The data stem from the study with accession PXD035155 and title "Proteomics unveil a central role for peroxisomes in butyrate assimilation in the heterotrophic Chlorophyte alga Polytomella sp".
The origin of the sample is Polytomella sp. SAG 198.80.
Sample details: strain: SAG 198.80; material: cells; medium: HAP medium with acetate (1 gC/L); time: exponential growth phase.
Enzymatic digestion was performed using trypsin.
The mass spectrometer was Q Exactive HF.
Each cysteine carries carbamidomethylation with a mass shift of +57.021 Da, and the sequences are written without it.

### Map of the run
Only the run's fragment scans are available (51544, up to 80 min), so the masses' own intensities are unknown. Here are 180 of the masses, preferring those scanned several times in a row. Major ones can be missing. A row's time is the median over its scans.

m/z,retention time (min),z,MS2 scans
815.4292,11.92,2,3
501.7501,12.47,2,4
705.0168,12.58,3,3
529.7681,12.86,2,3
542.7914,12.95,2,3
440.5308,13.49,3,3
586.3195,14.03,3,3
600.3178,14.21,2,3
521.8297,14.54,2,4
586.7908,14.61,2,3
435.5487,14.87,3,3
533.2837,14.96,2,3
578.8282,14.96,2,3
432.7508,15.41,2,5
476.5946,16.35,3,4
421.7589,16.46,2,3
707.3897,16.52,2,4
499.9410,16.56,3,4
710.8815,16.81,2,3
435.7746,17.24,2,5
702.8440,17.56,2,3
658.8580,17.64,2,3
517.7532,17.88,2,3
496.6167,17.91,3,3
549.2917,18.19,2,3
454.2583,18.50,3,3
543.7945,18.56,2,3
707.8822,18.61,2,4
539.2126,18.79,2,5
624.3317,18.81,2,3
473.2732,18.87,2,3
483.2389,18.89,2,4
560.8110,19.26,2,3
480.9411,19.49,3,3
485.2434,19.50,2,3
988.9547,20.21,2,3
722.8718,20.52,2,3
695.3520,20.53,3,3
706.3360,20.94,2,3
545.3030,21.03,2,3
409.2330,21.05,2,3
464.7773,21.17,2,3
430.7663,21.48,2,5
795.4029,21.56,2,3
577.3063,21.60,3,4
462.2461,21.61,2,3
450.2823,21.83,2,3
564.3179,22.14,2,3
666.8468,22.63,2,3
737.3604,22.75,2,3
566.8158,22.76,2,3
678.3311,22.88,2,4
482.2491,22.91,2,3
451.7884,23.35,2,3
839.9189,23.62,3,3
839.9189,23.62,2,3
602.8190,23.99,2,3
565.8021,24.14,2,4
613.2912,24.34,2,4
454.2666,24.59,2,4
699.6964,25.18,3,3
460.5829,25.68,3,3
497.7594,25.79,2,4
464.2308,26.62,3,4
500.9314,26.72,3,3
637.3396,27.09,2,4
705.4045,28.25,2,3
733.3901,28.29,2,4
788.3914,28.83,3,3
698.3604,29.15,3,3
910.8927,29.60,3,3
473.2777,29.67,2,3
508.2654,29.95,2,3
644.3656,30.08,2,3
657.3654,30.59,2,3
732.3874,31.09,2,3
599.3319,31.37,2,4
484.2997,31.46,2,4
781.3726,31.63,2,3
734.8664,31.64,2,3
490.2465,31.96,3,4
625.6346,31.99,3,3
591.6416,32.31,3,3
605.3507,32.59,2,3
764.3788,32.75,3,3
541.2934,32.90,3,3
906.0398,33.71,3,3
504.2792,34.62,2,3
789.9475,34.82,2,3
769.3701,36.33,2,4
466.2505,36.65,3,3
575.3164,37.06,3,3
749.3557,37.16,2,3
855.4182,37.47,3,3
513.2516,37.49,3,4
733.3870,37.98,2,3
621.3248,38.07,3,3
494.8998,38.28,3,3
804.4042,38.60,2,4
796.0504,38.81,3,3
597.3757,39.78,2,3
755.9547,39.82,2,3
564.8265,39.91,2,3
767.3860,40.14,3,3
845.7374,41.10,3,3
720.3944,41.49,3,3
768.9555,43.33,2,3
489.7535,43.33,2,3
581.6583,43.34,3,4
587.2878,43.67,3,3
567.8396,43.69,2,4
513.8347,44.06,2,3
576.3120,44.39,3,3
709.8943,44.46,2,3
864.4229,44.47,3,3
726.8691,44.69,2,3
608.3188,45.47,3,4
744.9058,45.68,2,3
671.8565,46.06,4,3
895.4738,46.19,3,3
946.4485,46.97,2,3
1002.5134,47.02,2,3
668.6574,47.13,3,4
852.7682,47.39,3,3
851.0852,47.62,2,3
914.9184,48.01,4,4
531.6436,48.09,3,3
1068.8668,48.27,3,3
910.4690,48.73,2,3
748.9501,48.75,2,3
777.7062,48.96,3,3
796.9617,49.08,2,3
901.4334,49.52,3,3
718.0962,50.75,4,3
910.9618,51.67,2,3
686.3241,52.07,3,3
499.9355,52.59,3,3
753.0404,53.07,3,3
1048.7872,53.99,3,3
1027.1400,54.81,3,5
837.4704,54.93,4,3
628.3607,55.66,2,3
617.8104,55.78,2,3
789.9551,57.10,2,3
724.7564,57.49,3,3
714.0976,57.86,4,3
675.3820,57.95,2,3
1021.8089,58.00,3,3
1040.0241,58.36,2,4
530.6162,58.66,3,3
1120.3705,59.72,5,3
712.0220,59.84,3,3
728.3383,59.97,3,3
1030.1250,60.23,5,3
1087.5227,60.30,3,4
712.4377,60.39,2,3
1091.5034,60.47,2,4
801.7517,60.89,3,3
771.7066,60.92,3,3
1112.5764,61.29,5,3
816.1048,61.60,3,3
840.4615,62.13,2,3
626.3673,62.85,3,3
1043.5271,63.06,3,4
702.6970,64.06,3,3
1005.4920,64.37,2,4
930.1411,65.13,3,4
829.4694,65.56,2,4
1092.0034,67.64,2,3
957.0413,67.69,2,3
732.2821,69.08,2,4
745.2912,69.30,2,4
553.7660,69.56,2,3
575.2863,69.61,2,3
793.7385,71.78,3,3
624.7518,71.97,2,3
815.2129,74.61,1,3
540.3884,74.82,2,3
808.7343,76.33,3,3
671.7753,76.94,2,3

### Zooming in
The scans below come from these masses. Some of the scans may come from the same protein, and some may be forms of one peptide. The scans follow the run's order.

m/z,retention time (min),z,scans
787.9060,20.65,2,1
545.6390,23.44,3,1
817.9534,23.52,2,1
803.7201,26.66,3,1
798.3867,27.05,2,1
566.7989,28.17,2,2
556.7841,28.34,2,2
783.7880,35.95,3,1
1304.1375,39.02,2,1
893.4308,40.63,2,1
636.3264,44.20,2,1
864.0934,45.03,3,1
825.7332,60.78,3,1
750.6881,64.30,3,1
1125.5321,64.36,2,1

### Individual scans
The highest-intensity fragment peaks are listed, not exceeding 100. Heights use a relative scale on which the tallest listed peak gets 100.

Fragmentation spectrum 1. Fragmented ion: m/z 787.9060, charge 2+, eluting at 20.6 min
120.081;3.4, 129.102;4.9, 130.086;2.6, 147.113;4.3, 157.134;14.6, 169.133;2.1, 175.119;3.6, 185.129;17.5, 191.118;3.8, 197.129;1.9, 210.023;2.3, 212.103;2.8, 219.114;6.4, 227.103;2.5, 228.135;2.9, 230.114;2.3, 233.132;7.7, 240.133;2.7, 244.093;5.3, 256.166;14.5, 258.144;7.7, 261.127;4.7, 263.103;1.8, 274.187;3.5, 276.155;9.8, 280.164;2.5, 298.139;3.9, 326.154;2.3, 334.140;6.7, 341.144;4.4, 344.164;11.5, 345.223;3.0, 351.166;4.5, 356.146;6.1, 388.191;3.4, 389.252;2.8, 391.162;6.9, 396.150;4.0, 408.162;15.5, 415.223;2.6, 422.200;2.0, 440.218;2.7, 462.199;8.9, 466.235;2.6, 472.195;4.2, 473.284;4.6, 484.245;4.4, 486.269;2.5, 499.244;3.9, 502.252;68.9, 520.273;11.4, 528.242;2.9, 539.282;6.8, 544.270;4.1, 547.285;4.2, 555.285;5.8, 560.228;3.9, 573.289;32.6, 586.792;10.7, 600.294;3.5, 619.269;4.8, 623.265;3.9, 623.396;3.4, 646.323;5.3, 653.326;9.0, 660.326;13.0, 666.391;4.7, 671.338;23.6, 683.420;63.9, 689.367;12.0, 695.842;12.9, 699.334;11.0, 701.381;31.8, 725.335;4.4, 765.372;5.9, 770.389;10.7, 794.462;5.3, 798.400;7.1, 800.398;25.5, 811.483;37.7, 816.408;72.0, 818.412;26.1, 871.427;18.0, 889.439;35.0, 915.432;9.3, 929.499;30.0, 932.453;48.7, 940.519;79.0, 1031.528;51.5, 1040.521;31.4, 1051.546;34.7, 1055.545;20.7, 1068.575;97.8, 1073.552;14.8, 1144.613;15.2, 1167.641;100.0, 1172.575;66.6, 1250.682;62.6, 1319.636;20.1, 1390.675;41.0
Top hit: AIAFDQIDKAPEEK
P(correct): 0.99
Other contenders: none found
Source protein: Elongation factor Tu (PPAR00522_LOCUS2079, A0A7S0UPJ5, Polytomella parva)
Ions assigned: y7 = 816.41, y4 = 502.25, y10 = 1172.58, y12 = 1390.68, y5 = 573.29, y6 = 701.38, y9-NH3 = 1040.52, y8 = 929.50, b10-H2O = 1055.55, y11 = 1319.64, b2 = 185.13, b10 = 1073.55, a2 = 157.13, b3 = 256.17, y11++ = 660.33, y12++ = 695.84, y9-H2O++ = 520.27, y10++ = 586.79, y2 = 276.16, int. AFDQ = 462.20, y2-H2O = 258.14, y7-H2O = 798.40, int. FDQ = 391.16, int. AFD = 334.14, int. PEE = 356.15, y5-H2O = 555.29, b6 = 646.32, y1-H2O = 129.10, y4-H2O = 484.25, y1 = 147.11, int. APE = 298.14, immonium F = 120.08, y1-NH3 = 130.09

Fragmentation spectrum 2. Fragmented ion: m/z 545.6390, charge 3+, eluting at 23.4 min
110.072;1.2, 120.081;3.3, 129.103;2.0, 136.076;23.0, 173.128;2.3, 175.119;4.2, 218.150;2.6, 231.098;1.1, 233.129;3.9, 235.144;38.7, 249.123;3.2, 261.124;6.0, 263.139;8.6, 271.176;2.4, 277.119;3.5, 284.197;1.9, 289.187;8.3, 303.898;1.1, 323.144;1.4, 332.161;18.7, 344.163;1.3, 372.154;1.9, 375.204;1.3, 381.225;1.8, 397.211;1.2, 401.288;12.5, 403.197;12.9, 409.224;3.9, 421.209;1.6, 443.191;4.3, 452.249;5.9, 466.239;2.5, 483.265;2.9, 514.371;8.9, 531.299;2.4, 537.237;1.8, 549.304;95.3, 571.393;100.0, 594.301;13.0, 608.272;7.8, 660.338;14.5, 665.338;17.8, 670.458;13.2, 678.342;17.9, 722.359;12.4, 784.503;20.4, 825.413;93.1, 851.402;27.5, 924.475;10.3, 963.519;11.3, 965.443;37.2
Top hit: SLAHGQAGENVGLLIR
P(correct): 0.99
Other contenders: none found
Source protein: Elongation factor Tu (PPAR00522_LOCUS2079, A0A7S0UPJ5, Polytomella parva)
Ions assigned: y5 = 571.39, b10 = 965.44, b9 = 851.40, y7 = 784.50, b7 = 665.34, y6 = 670.46, b6 = 594.30, y3 = 401.29, b8 = 722.36, y4 = 514.37, y1 = 175.12, b4 = 409.22, b5 = 466.24, y2-NH3 = 271.18, a2 = 173.13, int. GLL = 284.20, int. AGEN = 372.15, a4 = 381.23, int. HGQ = 323.14, immonium H = 110.07
Probably mixed in: YVFEPYAAK (2+), giving y2 = 218.15, b2 = 263.14, y3 = 289.19, y4 = 452.25, y5 = 549.30, y6 = 678.34, y7 = 825.41

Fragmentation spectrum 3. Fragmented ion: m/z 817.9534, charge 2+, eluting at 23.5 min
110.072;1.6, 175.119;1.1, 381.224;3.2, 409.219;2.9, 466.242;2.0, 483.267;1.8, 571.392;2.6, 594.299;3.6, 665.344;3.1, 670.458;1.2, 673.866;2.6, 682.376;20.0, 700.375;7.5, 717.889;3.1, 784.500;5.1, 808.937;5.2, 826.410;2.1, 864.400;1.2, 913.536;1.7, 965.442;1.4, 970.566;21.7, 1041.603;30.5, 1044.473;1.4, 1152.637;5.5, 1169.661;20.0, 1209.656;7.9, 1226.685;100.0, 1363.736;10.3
Same neutral mass as scan 2, in a different charge state and at about the same time. Recurring here: scan 2's b4, b5, b6, b10, y1, y5, y6 and y7.
Top hit: SLAHGQAGENVGLLIR
P(correct): 0.99
Other contenders: none found
Source protein: Elongation factor Tu (PPAR00522_LOCUS2079, A0A7S0UPJ5, Polytomella parva)
Ions assigned: y12 = 1226.69, y10 = 1041.60, y9 = 970.57, y13++ = 682.38, y11 = 1169.66, y13 = 1363.74, y12-NH3 = 1209.66, y11-NH3 = 1152.64, y7 = 784.50, b6 = 594.30, a4 = 381.22, y14++ = 717.89, b4 = 409.22, y13-NH3++ = 673.87, y5 = 571.39, b5 = 466.24, y8 = 913.54, immonium H = 110.07, b10 = 965.44, y6 = 670.46, y1 = 175.12

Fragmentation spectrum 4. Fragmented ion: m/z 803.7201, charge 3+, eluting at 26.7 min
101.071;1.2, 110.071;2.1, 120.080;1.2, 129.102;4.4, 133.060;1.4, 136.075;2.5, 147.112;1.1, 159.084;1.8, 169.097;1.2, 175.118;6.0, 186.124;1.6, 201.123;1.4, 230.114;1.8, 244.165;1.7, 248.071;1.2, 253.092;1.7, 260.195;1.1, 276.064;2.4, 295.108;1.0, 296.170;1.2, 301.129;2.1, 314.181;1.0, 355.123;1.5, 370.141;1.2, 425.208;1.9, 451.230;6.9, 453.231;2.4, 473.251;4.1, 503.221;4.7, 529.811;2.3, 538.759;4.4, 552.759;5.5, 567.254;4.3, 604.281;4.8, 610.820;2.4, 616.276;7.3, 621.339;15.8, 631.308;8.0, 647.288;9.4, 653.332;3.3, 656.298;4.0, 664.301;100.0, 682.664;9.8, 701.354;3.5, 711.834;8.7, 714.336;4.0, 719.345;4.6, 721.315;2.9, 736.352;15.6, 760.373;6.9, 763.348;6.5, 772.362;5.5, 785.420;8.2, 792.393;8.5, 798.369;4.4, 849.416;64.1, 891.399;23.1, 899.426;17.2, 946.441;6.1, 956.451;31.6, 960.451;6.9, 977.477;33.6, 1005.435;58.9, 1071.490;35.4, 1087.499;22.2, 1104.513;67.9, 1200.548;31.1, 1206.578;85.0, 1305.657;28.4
Top hit: LSYHDFQNVVTQQGKPGGYDR
P(correct): 0.99
Other contenders: none found
Source protein: STT3/PglB/AglB core domain-containing protein (PPAR00522_LOCUS9186, A0A7S0YF07, Polytomella parva)
Ions assigned: y6 = 664.30, y11 = 1206.58, b9 = 1104.51, y8 = 849.42, b8 = 1005.44, y9 = 977.48, y12 = 1305.66, b7 = 891.40, b9-NH3 = 1087.50, y18+++ = 682.66, y6-NH3 = 647.29, y7 = 792.39, b5 = 616.28, y9-NH3 = 960.45, b6 = 763.35, y17-NH3++ = 946.44, y1 = 175.12, b9++ = 552.76, b13-NH3++ = 772.36, b8++ = 503.22, y5 = 567.25, y12++ = 653.33, immonium Y = 136.08, immonium H = 110.07, int. YH = 301.13, y8++ = 425.21, int. TQ = 230.11, int. HD = 253.09, int. GK = 186.12, b2 = 201.12, immonium F = 120.08, immonium Q = 101.07, int. QGK = 314.18

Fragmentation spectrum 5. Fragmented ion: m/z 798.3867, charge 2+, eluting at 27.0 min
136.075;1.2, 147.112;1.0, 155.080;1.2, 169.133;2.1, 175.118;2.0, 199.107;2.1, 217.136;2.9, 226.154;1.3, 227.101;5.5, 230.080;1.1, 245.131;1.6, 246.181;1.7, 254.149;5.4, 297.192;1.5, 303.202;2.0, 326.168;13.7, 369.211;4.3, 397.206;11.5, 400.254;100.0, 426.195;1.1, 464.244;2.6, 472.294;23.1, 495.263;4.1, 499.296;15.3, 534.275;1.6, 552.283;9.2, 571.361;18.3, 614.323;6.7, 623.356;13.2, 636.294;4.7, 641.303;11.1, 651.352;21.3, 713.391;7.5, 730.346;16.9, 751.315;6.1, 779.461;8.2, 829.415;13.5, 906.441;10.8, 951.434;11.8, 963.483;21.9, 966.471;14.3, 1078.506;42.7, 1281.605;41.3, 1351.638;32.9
Top hit: LMSSVDSYVDVPQR
P(correct): 0.99
Other contenders: none found
Source protein: Elongation factor Tu (PPAR00522_LOCUS2079, A0A7S0UPJ5, Polytomella parva)
Ions assigned: y9 = 1078.51, y12 = 1351.64, y8 = 963.48, y4 = 499.30, y6 = 713.39, y5 = 614.32, a2 = 217.14, y1 = 175.12, b2 = 245.13, immonium Y = 136.08

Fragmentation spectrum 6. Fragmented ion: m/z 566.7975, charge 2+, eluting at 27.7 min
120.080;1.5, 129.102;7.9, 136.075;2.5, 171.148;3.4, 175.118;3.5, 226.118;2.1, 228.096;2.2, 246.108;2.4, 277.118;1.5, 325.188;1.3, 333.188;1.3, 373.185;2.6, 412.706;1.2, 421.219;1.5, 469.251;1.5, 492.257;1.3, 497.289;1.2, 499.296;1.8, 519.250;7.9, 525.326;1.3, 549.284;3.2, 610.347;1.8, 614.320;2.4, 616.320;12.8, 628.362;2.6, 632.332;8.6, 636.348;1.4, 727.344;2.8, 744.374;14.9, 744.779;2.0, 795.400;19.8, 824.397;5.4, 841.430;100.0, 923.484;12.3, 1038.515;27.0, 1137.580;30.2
Top hit: YKPQFFFR
P(correct): 0.90
Other contenders: none found
Source protein: Elongation factor Tu (PPAR00522_LOCUS2079, A0A7S0UPJ5, Polytomella parva)
Ions assigned: y6 = 841.43, y5 = 744.37, y4 = 616.32, y6-NH3 = 824.40, y1 = 175.12, y5-NH3 = 727.34, int. PQF = 373.19, immonium Y = 136.08, int. PQ = 226.12, y3 = 469.25, y6++ = 421.22, immonium F = 120.08, y6-NH3++ = 412.71

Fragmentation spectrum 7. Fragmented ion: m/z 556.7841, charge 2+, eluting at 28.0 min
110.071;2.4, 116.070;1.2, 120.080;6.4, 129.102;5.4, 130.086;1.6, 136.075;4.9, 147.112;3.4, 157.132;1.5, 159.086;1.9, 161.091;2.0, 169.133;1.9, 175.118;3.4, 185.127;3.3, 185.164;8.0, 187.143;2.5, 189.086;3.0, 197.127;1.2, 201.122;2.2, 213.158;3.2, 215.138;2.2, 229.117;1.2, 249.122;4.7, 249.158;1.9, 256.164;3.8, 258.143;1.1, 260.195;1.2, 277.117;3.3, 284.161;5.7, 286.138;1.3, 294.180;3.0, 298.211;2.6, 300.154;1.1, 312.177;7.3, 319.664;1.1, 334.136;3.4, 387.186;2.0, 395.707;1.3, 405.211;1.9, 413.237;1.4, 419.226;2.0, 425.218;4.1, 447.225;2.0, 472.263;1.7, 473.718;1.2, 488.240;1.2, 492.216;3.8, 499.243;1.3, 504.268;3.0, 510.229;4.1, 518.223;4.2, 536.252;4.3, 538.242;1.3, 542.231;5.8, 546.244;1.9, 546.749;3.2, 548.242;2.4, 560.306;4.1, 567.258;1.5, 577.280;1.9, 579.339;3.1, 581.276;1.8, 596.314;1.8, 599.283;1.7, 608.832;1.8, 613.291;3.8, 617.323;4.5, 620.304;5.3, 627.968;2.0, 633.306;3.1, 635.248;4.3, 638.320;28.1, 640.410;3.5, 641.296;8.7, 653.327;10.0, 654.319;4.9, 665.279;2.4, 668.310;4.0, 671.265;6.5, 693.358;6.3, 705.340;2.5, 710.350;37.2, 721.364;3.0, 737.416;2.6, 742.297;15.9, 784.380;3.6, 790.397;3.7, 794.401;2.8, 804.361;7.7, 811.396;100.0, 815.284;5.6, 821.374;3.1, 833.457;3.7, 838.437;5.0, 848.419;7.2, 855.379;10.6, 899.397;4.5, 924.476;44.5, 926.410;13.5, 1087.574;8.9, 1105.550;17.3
Top hit: STITGVEMFK
P(correct): 0.99
Other contenders: none found
Source protein: Elongation factor Tu (PPAR00522_LOCUS2079, A0A7S0UPJ5, Polytomella parva)
Ions assigned: y7 = 811.40, y8 = 924.48, y6 = 710.35, y5 = 653.33, immonium F = 120.08, b3-H2O = 284.16, y1-H2O = 129.10, y4-H2O = 536.25, y3 = 425.22, y1 = 147.11, y2 = 294.18, b2 = 189.09, a2 = 161.09, int. TGVE = 387.19, y1-NH3 = 130.09, int. GVE = 286.14, int. TGV = 258.14

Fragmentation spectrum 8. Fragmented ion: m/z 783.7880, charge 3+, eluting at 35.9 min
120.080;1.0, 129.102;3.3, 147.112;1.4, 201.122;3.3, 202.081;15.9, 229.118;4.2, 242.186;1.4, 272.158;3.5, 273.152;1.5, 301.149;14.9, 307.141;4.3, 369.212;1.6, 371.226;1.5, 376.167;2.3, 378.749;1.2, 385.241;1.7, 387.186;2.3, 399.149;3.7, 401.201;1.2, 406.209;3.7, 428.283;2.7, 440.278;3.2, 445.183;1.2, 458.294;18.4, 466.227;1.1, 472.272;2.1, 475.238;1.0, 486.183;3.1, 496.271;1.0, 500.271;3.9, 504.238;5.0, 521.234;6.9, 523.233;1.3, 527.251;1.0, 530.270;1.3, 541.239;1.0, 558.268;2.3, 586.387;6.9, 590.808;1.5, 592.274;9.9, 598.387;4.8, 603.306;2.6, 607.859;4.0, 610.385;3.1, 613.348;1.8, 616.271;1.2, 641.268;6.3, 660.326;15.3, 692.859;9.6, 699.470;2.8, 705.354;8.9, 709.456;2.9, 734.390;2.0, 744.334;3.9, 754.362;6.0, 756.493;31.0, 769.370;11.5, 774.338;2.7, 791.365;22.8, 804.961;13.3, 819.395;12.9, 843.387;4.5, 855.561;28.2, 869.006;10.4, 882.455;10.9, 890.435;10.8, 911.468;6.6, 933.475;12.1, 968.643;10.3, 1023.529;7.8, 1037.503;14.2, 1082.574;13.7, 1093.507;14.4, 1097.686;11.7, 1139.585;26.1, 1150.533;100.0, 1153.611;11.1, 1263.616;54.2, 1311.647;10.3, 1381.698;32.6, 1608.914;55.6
Top hit: VETGIIKPGEDIEIVGLKPTIK
P(correct): 0.99
Other contenders: none found
Source protein: Elongation factor Tu (PPAR00522_LOCUS2079, A0A7S0UPJ5, Polytomella parva)
Ions assigned: y15 = 1608.91, b13 = 1381.70, y7 = 756.49, y8 = 855.56, b11 = 1139.59, y4 = 458.29, y15++ = 804.96, y10 = 1097.69, y16++ = 869.01, y9 = 968.64, y5 = 586.39, b2 = 229.12, b5 = 500.27, int. PGED = 399.15, int. TGI = 272.16, a2 = 201.12, y1-H2O = 129.10, y4-H2O = 440.28, y6 = 699.47, y8++ = 428.28, b4 = 387.19, a5 = 472.27, b6 = 613.35, int. TGII = 385.24, b7++ = 371.23, y2-H2O = 242.19, y1 = 147.11, int. ETGI = 401.20, y7++ = 378.75

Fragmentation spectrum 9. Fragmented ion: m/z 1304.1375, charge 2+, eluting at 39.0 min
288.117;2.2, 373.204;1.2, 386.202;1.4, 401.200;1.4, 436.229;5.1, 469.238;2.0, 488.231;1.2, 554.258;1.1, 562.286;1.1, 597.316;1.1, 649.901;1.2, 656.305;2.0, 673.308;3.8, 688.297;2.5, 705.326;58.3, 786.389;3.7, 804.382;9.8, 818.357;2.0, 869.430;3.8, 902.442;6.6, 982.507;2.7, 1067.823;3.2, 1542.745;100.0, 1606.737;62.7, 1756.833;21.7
Top hit: TADISGQITLPETTQM[Oxidation]VVPGDNFR as its M+1 isotope
P(correct): 0.90
Other contenders: none found
Source protein: Elongation factor Tu (PPAR00522_LOCUS2079, A0A7S0UPJ5, Polytomella parva)
Ions assigned: y14-CH4SO = 1542.75, y14 = 1606.74, y6 = 705.33, y3 = 436.23, b7 = 673.31, b9-H2O = 869.43, b8 = 786.39, b10-H2O = 982.51, y6-NH3 = 688.30, b3 = 288.12, int. ISGQ = 386.20, b4 = 401.20, a4 = 373.20, b5 = 488.23

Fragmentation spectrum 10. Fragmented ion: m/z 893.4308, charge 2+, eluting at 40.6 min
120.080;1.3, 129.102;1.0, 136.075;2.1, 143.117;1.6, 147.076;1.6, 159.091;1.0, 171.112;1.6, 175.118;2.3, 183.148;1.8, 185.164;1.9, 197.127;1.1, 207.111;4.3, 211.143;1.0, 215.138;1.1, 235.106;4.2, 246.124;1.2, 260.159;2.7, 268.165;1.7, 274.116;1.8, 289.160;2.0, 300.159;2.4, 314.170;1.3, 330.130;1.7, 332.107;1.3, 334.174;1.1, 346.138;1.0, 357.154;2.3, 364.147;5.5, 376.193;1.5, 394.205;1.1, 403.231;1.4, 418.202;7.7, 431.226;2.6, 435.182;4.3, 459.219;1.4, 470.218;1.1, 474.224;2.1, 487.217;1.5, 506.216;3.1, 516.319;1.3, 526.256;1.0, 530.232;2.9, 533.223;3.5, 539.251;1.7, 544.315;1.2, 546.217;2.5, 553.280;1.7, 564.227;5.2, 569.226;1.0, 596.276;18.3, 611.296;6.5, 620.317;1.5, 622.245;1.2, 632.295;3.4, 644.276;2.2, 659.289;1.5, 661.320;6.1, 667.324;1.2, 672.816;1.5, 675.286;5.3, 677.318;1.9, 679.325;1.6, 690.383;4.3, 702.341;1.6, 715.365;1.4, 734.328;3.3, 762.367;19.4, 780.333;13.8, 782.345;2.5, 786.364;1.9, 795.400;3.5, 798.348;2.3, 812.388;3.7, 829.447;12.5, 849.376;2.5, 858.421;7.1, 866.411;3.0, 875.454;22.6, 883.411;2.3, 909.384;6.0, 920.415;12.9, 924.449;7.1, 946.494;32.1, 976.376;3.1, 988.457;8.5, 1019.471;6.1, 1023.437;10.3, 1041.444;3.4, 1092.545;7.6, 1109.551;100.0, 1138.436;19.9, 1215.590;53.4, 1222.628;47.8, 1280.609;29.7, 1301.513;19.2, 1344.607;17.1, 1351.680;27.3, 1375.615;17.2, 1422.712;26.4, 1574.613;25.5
Top hit: SFEAEIYALTKDEGGR
P(correct): 0.99
Other contenders: none found
Source protein: Elongation factor Tu (PPAR00522_LOCUS2079, A0A7S0UPJ5, Polytomella parva)
Ions assigned: y10 = 1109.55, y11 = 1222.63, y9 = 946.49, y12 = 1351.68, y13 = 1422.71, y8 = 875.45, y7 = 762.37, y4 = 418.20, y8-NH3 = 858.42, y6 = 661.32, b3 = 364.15, b5 = 564.23, b4 = 435.18, a2 = 207.11, b2 = 235.11, y5 = 533.22, b5-H2O = 546.22, y1 = 175.12, immonium Y = 136.08, y3 = 289.16, b6 = 677.32, int. EAE = 330.13, b6-H2O = 659.29, int. AEI = 314.17, immonium F = 120.08, int. LT-H2O = 197.13, int. LT = 215.14, b3-H2O = 346.14

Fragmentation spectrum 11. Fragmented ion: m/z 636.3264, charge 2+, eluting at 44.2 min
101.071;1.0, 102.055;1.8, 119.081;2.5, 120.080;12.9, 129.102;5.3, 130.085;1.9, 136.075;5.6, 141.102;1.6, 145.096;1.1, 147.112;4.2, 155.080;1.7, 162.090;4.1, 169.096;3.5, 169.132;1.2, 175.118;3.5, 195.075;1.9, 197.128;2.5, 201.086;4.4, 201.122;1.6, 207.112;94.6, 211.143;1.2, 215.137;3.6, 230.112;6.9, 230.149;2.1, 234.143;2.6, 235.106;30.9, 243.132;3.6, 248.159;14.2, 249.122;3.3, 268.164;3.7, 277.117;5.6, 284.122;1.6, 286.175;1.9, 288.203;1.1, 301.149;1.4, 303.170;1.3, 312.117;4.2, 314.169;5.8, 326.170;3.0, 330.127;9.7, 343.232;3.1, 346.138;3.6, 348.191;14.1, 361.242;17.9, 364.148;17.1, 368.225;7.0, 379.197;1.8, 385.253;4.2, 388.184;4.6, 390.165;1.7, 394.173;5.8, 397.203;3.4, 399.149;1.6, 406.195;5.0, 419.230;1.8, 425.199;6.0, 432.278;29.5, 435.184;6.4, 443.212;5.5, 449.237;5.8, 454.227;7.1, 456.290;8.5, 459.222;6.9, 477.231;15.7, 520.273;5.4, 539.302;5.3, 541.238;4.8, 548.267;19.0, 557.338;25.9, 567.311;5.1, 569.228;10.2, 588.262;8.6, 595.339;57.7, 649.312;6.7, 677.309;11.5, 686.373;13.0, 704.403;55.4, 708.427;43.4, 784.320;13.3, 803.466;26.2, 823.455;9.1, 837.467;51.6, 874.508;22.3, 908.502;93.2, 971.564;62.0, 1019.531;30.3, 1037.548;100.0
Relative to scan 10, the neutral mass is about 514.21 Da lighter. Recurring here: that scan's b2, b3, b4 and b6. Shifted by that mass: that scan's y6 to 147.11 (y1 here), y7 to 248.16 (y2 here), y8 to 361.24 (y3 here), y9 to 432.28 (y4 here), y10 to 595.34 (y5 here).
Top hit: SFEAEIYALTK
P(correct): 0.99
Other contenders: none found
Source protein: Elongation factor Tu (PPAR00522_LOCUS2079, A0A7S0UPJ5, Polytomella parva)
Ions assigned: y9 = 1037.55, a2 = 207.11, y8 = 908.50, y5 = 595.34, y7 = 837.47, y6 = 708.43, b2 = 235.11, y9-H2O = 1019.53, y4 = 432.28, y3 = 361.24, b3 = 364.15, int. AEIY = 477.23, y2 = 248.16, int. IYA = 348.19, immonium F = 120.08, b6 = 677.31, int. EAE = 330.13, a6 = 649.31, b4 = 435.18, int. YALT = 449.24, int. AEI = 314.17, int. FE = 277.12, immonium Y = 136.08, int. EAEI = 443.21, y1-H2O = 129.10, int. EIY = 406.20, int. EIY-H2O = 388.18, int. EA = 201.09, y1 = 147.11, int. EAE-H2O = 312.12, int. ALT-H2O = 268.16, b3-H2O = 346.14, int. LT = 215.14, int. EI = 243.13, int. FE-CO = 249.12, y3-H2O = 343.23, int. LT-H2O = 197.13, y2-H2O = 230.15, y1-NH3 = 130.09, int. ALT = 286.18, immonium E = 102.06

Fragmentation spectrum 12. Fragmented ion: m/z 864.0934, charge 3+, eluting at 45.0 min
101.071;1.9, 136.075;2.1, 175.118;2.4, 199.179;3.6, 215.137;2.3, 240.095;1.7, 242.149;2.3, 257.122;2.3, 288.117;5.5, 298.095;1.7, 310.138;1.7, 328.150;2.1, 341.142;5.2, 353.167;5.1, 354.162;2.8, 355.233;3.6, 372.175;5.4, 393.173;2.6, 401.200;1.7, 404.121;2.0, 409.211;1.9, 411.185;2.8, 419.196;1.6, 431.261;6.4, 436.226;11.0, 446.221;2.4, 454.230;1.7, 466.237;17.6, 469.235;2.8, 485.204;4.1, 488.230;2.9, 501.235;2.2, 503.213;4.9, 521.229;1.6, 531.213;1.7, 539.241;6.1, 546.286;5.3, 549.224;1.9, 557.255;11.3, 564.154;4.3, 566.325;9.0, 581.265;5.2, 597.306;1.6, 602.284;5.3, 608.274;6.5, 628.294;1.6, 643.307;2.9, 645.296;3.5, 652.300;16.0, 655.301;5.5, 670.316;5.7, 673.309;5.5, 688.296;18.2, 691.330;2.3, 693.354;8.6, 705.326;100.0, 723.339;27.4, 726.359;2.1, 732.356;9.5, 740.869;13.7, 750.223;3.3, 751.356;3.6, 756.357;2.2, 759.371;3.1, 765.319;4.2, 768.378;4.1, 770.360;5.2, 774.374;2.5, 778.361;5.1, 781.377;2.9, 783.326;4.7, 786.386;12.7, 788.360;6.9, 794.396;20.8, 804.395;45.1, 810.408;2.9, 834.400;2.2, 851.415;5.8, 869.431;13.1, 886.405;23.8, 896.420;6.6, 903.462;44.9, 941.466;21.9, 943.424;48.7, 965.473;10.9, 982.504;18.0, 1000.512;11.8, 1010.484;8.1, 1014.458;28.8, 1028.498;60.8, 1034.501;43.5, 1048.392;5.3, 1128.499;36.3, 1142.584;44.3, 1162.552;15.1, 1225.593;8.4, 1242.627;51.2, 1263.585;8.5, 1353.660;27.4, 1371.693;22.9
Top hit: TADISGQITLPETTQMVVPGDNFR
P(correct): 0.99
Other contenders: none found
Source protein: Elongation factor Tu (PPAR00522_LOCUS2079, A0A7S0UPJ5, Polytomella parva)
Ions assigned: y6 = 705.33, y7 = 804.40, y8 = 903.46, y9 = 1034.50, y6-NH3 = 688.30, b10-H2O = 982.50, y10 = 1162.55, b9-H2O = 869.43, b8 = 786.39, int. PETTQ = 557.26, y3 = 436.23, y5 = 608.27, b7 = 673.31, b3 = 288.12, b7-H2O = 655.30, y6++ = 353.17, b8-H2O = 768.38, b5 = 488.23, y1 = 175.12, int. PET = 328.15, immonium Q = 101.07, b4 = 401.20, int. PGDNF = 531.21, int. PET-H2O = 310.14, y3-NH3 = 419.20

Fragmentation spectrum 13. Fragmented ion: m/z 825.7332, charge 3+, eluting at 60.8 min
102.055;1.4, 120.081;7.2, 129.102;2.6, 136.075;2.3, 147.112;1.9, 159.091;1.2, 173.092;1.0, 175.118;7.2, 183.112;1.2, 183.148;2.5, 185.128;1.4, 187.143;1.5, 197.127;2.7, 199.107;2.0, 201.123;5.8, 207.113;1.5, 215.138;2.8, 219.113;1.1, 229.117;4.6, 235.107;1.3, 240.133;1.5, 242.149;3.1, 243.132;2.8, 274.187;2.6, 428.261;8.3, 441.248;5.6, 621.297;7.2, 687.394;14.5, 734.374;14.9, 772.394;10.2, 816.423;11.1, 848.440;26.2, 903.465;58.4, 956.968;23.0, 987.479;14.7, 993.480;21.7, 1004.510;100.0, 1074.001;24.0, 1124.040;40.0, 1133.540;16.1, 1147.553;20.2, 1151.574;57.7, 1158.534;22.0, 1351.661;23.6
Top hit: KDFTIENFEEAFTSENWIVR
P(correct): 0.90
Other contenders: none found
Source protein: STT3/PglB/AglB core domain-containing protein (PPAR00522_LOCUS9186, A0A7S0YF07, Polytomella parva)
Ions assigned: y8 = 1004.51, y7 = 903.47, y9 = 1151.57, y11 = 1351.66, b6 = 734.37, y8-NH3 = 987.48, y5 = 687.39, y6 = 816.42, immonium F = 120.08, y1 = 175.12, int. TI = 215.14, int. IE = 243.13, int. TI-H2O = 197.13, y2 = 274.19, int. TI-CO = 187.14, immonium E = 102.06, immonium W = 159.09, int. AF = 219.11

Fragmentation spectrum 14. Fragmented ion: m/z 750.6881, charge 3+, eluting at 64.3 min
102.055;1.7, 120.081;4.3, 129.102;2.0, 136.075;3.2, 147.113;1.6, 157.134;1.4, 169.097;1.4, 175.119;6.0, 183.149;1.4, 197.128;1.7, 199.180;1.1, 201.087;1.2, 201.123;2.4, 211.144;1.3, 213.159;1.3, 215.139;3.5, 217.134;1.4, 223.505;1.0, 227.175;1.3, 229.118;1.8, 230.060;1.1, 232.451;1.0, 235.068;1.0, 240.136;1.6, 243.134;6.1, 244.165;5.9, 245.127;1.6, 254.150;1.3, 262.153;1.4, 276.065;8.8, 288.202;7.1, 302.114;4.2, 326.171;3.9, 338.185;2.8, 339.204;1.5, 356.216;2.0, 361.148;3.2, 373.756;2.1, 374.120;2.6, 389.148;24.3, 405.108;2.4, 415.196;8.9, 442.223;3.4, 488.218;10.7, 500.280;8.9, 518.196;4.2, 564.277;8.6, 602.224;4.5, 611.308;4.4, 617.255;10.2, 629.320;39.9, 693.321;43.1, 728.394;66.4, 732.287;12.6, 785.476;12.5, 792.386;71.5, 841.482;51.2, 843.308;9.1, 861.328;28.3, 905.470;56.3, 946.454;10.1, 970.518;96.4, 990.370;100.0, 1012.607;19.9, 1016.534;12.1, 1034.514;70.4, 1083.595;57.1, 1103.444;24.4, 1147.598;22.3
Top hit: CDIVEDEEILEIVEM[Oxidation]EIR
P(correct): 0.99
Other contenders: none found
Source protein: Elongation factor Tu (PPAR00522_LOCUS2079, A0A7S0UPJ5, Polytomella parva)
Ions assigned: b8 = 990.37, y8-CH4SO = 970.52, y6 = 792.39, y8 = 1034.51, y6-CH4SO = 728.39, y9-CH4SO = 1083.60, y7 = 905.47, y5 = 693.32, y5-CH4SO = 629.32, b7 = 861.33, b9 = 1103.44, b3 = 389.15, y9 = 1147.60, b6 = 732.29, b4 = 488.22, b5 = 617.26, b7-H2O = 843.31, y4-CH4SO = 500.28, b2 = 276.07, y4 = 564.28, y2 = 288.20, int. EI = 243.13, y1 = 175.12, int. EI-CO = 215.14, a3 = 361.15, int. EDE = 374.12, int. DI-CO = 201.12, int. EIL = 356.22, int. DI = 229.12, immonium E = 102.06, int. IL = 227.18, int. IV = 213.16, int. IL-CO = 199.18

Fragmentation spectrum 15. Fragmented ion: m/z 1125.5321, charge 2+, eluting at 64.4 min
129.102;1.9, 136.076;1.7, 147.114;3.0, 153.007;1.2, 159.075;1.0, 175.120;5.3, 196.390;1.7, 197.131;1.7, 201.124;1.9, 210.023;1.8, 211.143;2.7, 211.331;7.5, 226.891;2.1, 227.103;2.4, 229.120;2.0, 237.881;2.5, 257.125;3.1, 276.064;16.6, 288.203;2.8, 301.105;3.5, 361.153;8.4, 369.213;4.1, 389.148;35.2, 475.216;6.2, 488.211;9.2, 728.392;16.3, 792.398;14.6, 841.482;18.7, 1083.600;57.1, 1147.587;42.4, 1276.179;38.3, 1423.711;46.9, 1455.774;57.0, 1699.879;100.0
Same neutral mass as scan 14, at another charge and at about the same time. Recurring here: scan 14's b2, b3, b4, y1, y2, y6 and y9.
Top hit: CDIVEDEEILEIVEM[Oxidation]EIR
P(correct): 0.90
Other contenders: none found
Source protein: Elongation factor Tu (PPAR00522_LOCUS2079, A0A7S0UPJ5, Polytomella parva)
Ions assigned: y9-CH4SO = 1083.60, y9 = 1147.59, b3 = 389.15, y7-CH4SO = 841.48, b2 = 276.06, y6-CH4SO = 728.39, y6 = 792.40, b4 = 488.21, a3 = 361.15, y1 = 175.12, y2 = 288.20

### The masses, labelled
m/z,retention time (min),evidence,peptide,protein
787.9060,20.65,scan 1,AIAFDQIDKAPEEK,Elongation factor Tu (A0A7S0UPJ5)
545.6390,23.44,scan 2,SLAHGQAGENVGLLIR,Elongation factor Tu (A0A7S0UPJ5)
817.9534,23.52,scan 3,SLAHGQAGENVGLLIR,Elongation factor Tu (A0A7S0UPJ5)
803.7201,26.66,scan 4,LSYHDFQNVVTQQGKPGGYDR,STT3/PglB/AglB core domain-containing protein (A0A7S0YF07)
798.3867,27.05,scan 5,LMSSVDSYVDVPQR,Elongation factor Tu (A0A7S0UPJ5)
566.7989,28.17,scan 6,YKPQFFFR,Elongation factor Tu (A0A7S0UPJ5)
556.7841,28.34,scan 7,STITGVEMFK,Elongation factor Tu (A0A7S0UPJ5)
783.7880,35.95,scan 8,VETGIIKPGEDIEIVGLKPTIK,Elongation factor Tu (A0A7S0UPJ5)
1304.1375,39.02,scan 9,TADISGQITLPETTQM[Oxidation]VVPGDNFR as its M+1 isotope,Elongation factor Tu (A0A7S0UPJ5)
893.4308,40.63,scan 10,SFEAEIYALTKDEGGR,Elongation factor Tu (A0A7S0UPJ5)
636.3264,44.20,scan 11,SFEAEIYALTK,Elongation factor Tu (A0A7S0UPJ5)
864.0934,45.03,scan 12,TADISGQITLPETTQMVVPGDNFR,Elongation factor Tu (A0A7S0UPJ5)
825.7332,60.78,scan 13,KDFTIENFEEAFTSENWIVR,STT3/PglB/AglB core domain-containing protein (A0A7S0YF07)
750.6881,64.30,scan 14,CDIVEDEEILEIVEM[Oxidation]EIR,Elongation factor Tu (A0A7S0UPJ5)
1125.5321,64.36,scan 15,CDIVEDEEILEIVEM[Oxidation]EIR,Elongation factor Tu (A0A7S0UPJ5)

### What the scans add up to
- Scans 1, 2, 3, 5, 6, 7, 8, 9, 10, 11, 12, 14 and 15: 10 peptides of Elongation factor Tu (PPAR00522_LOCUS2079, A0A7S0UPJ5, Polytomella parva). These scans cover residues 75-88, 169-186, 225-238, 265-296, 298-313, 337-352 and 360-391 of its 426 residues.
- Scans 4 and 13: 2 peptides of STT3/PglB/AglB core domain-containing protein (PPAR00522_LOCUS9186, A0A7S0YF07, Polytomella parva). These scans cover residues 205-225 and 234-253 of its 274 residues.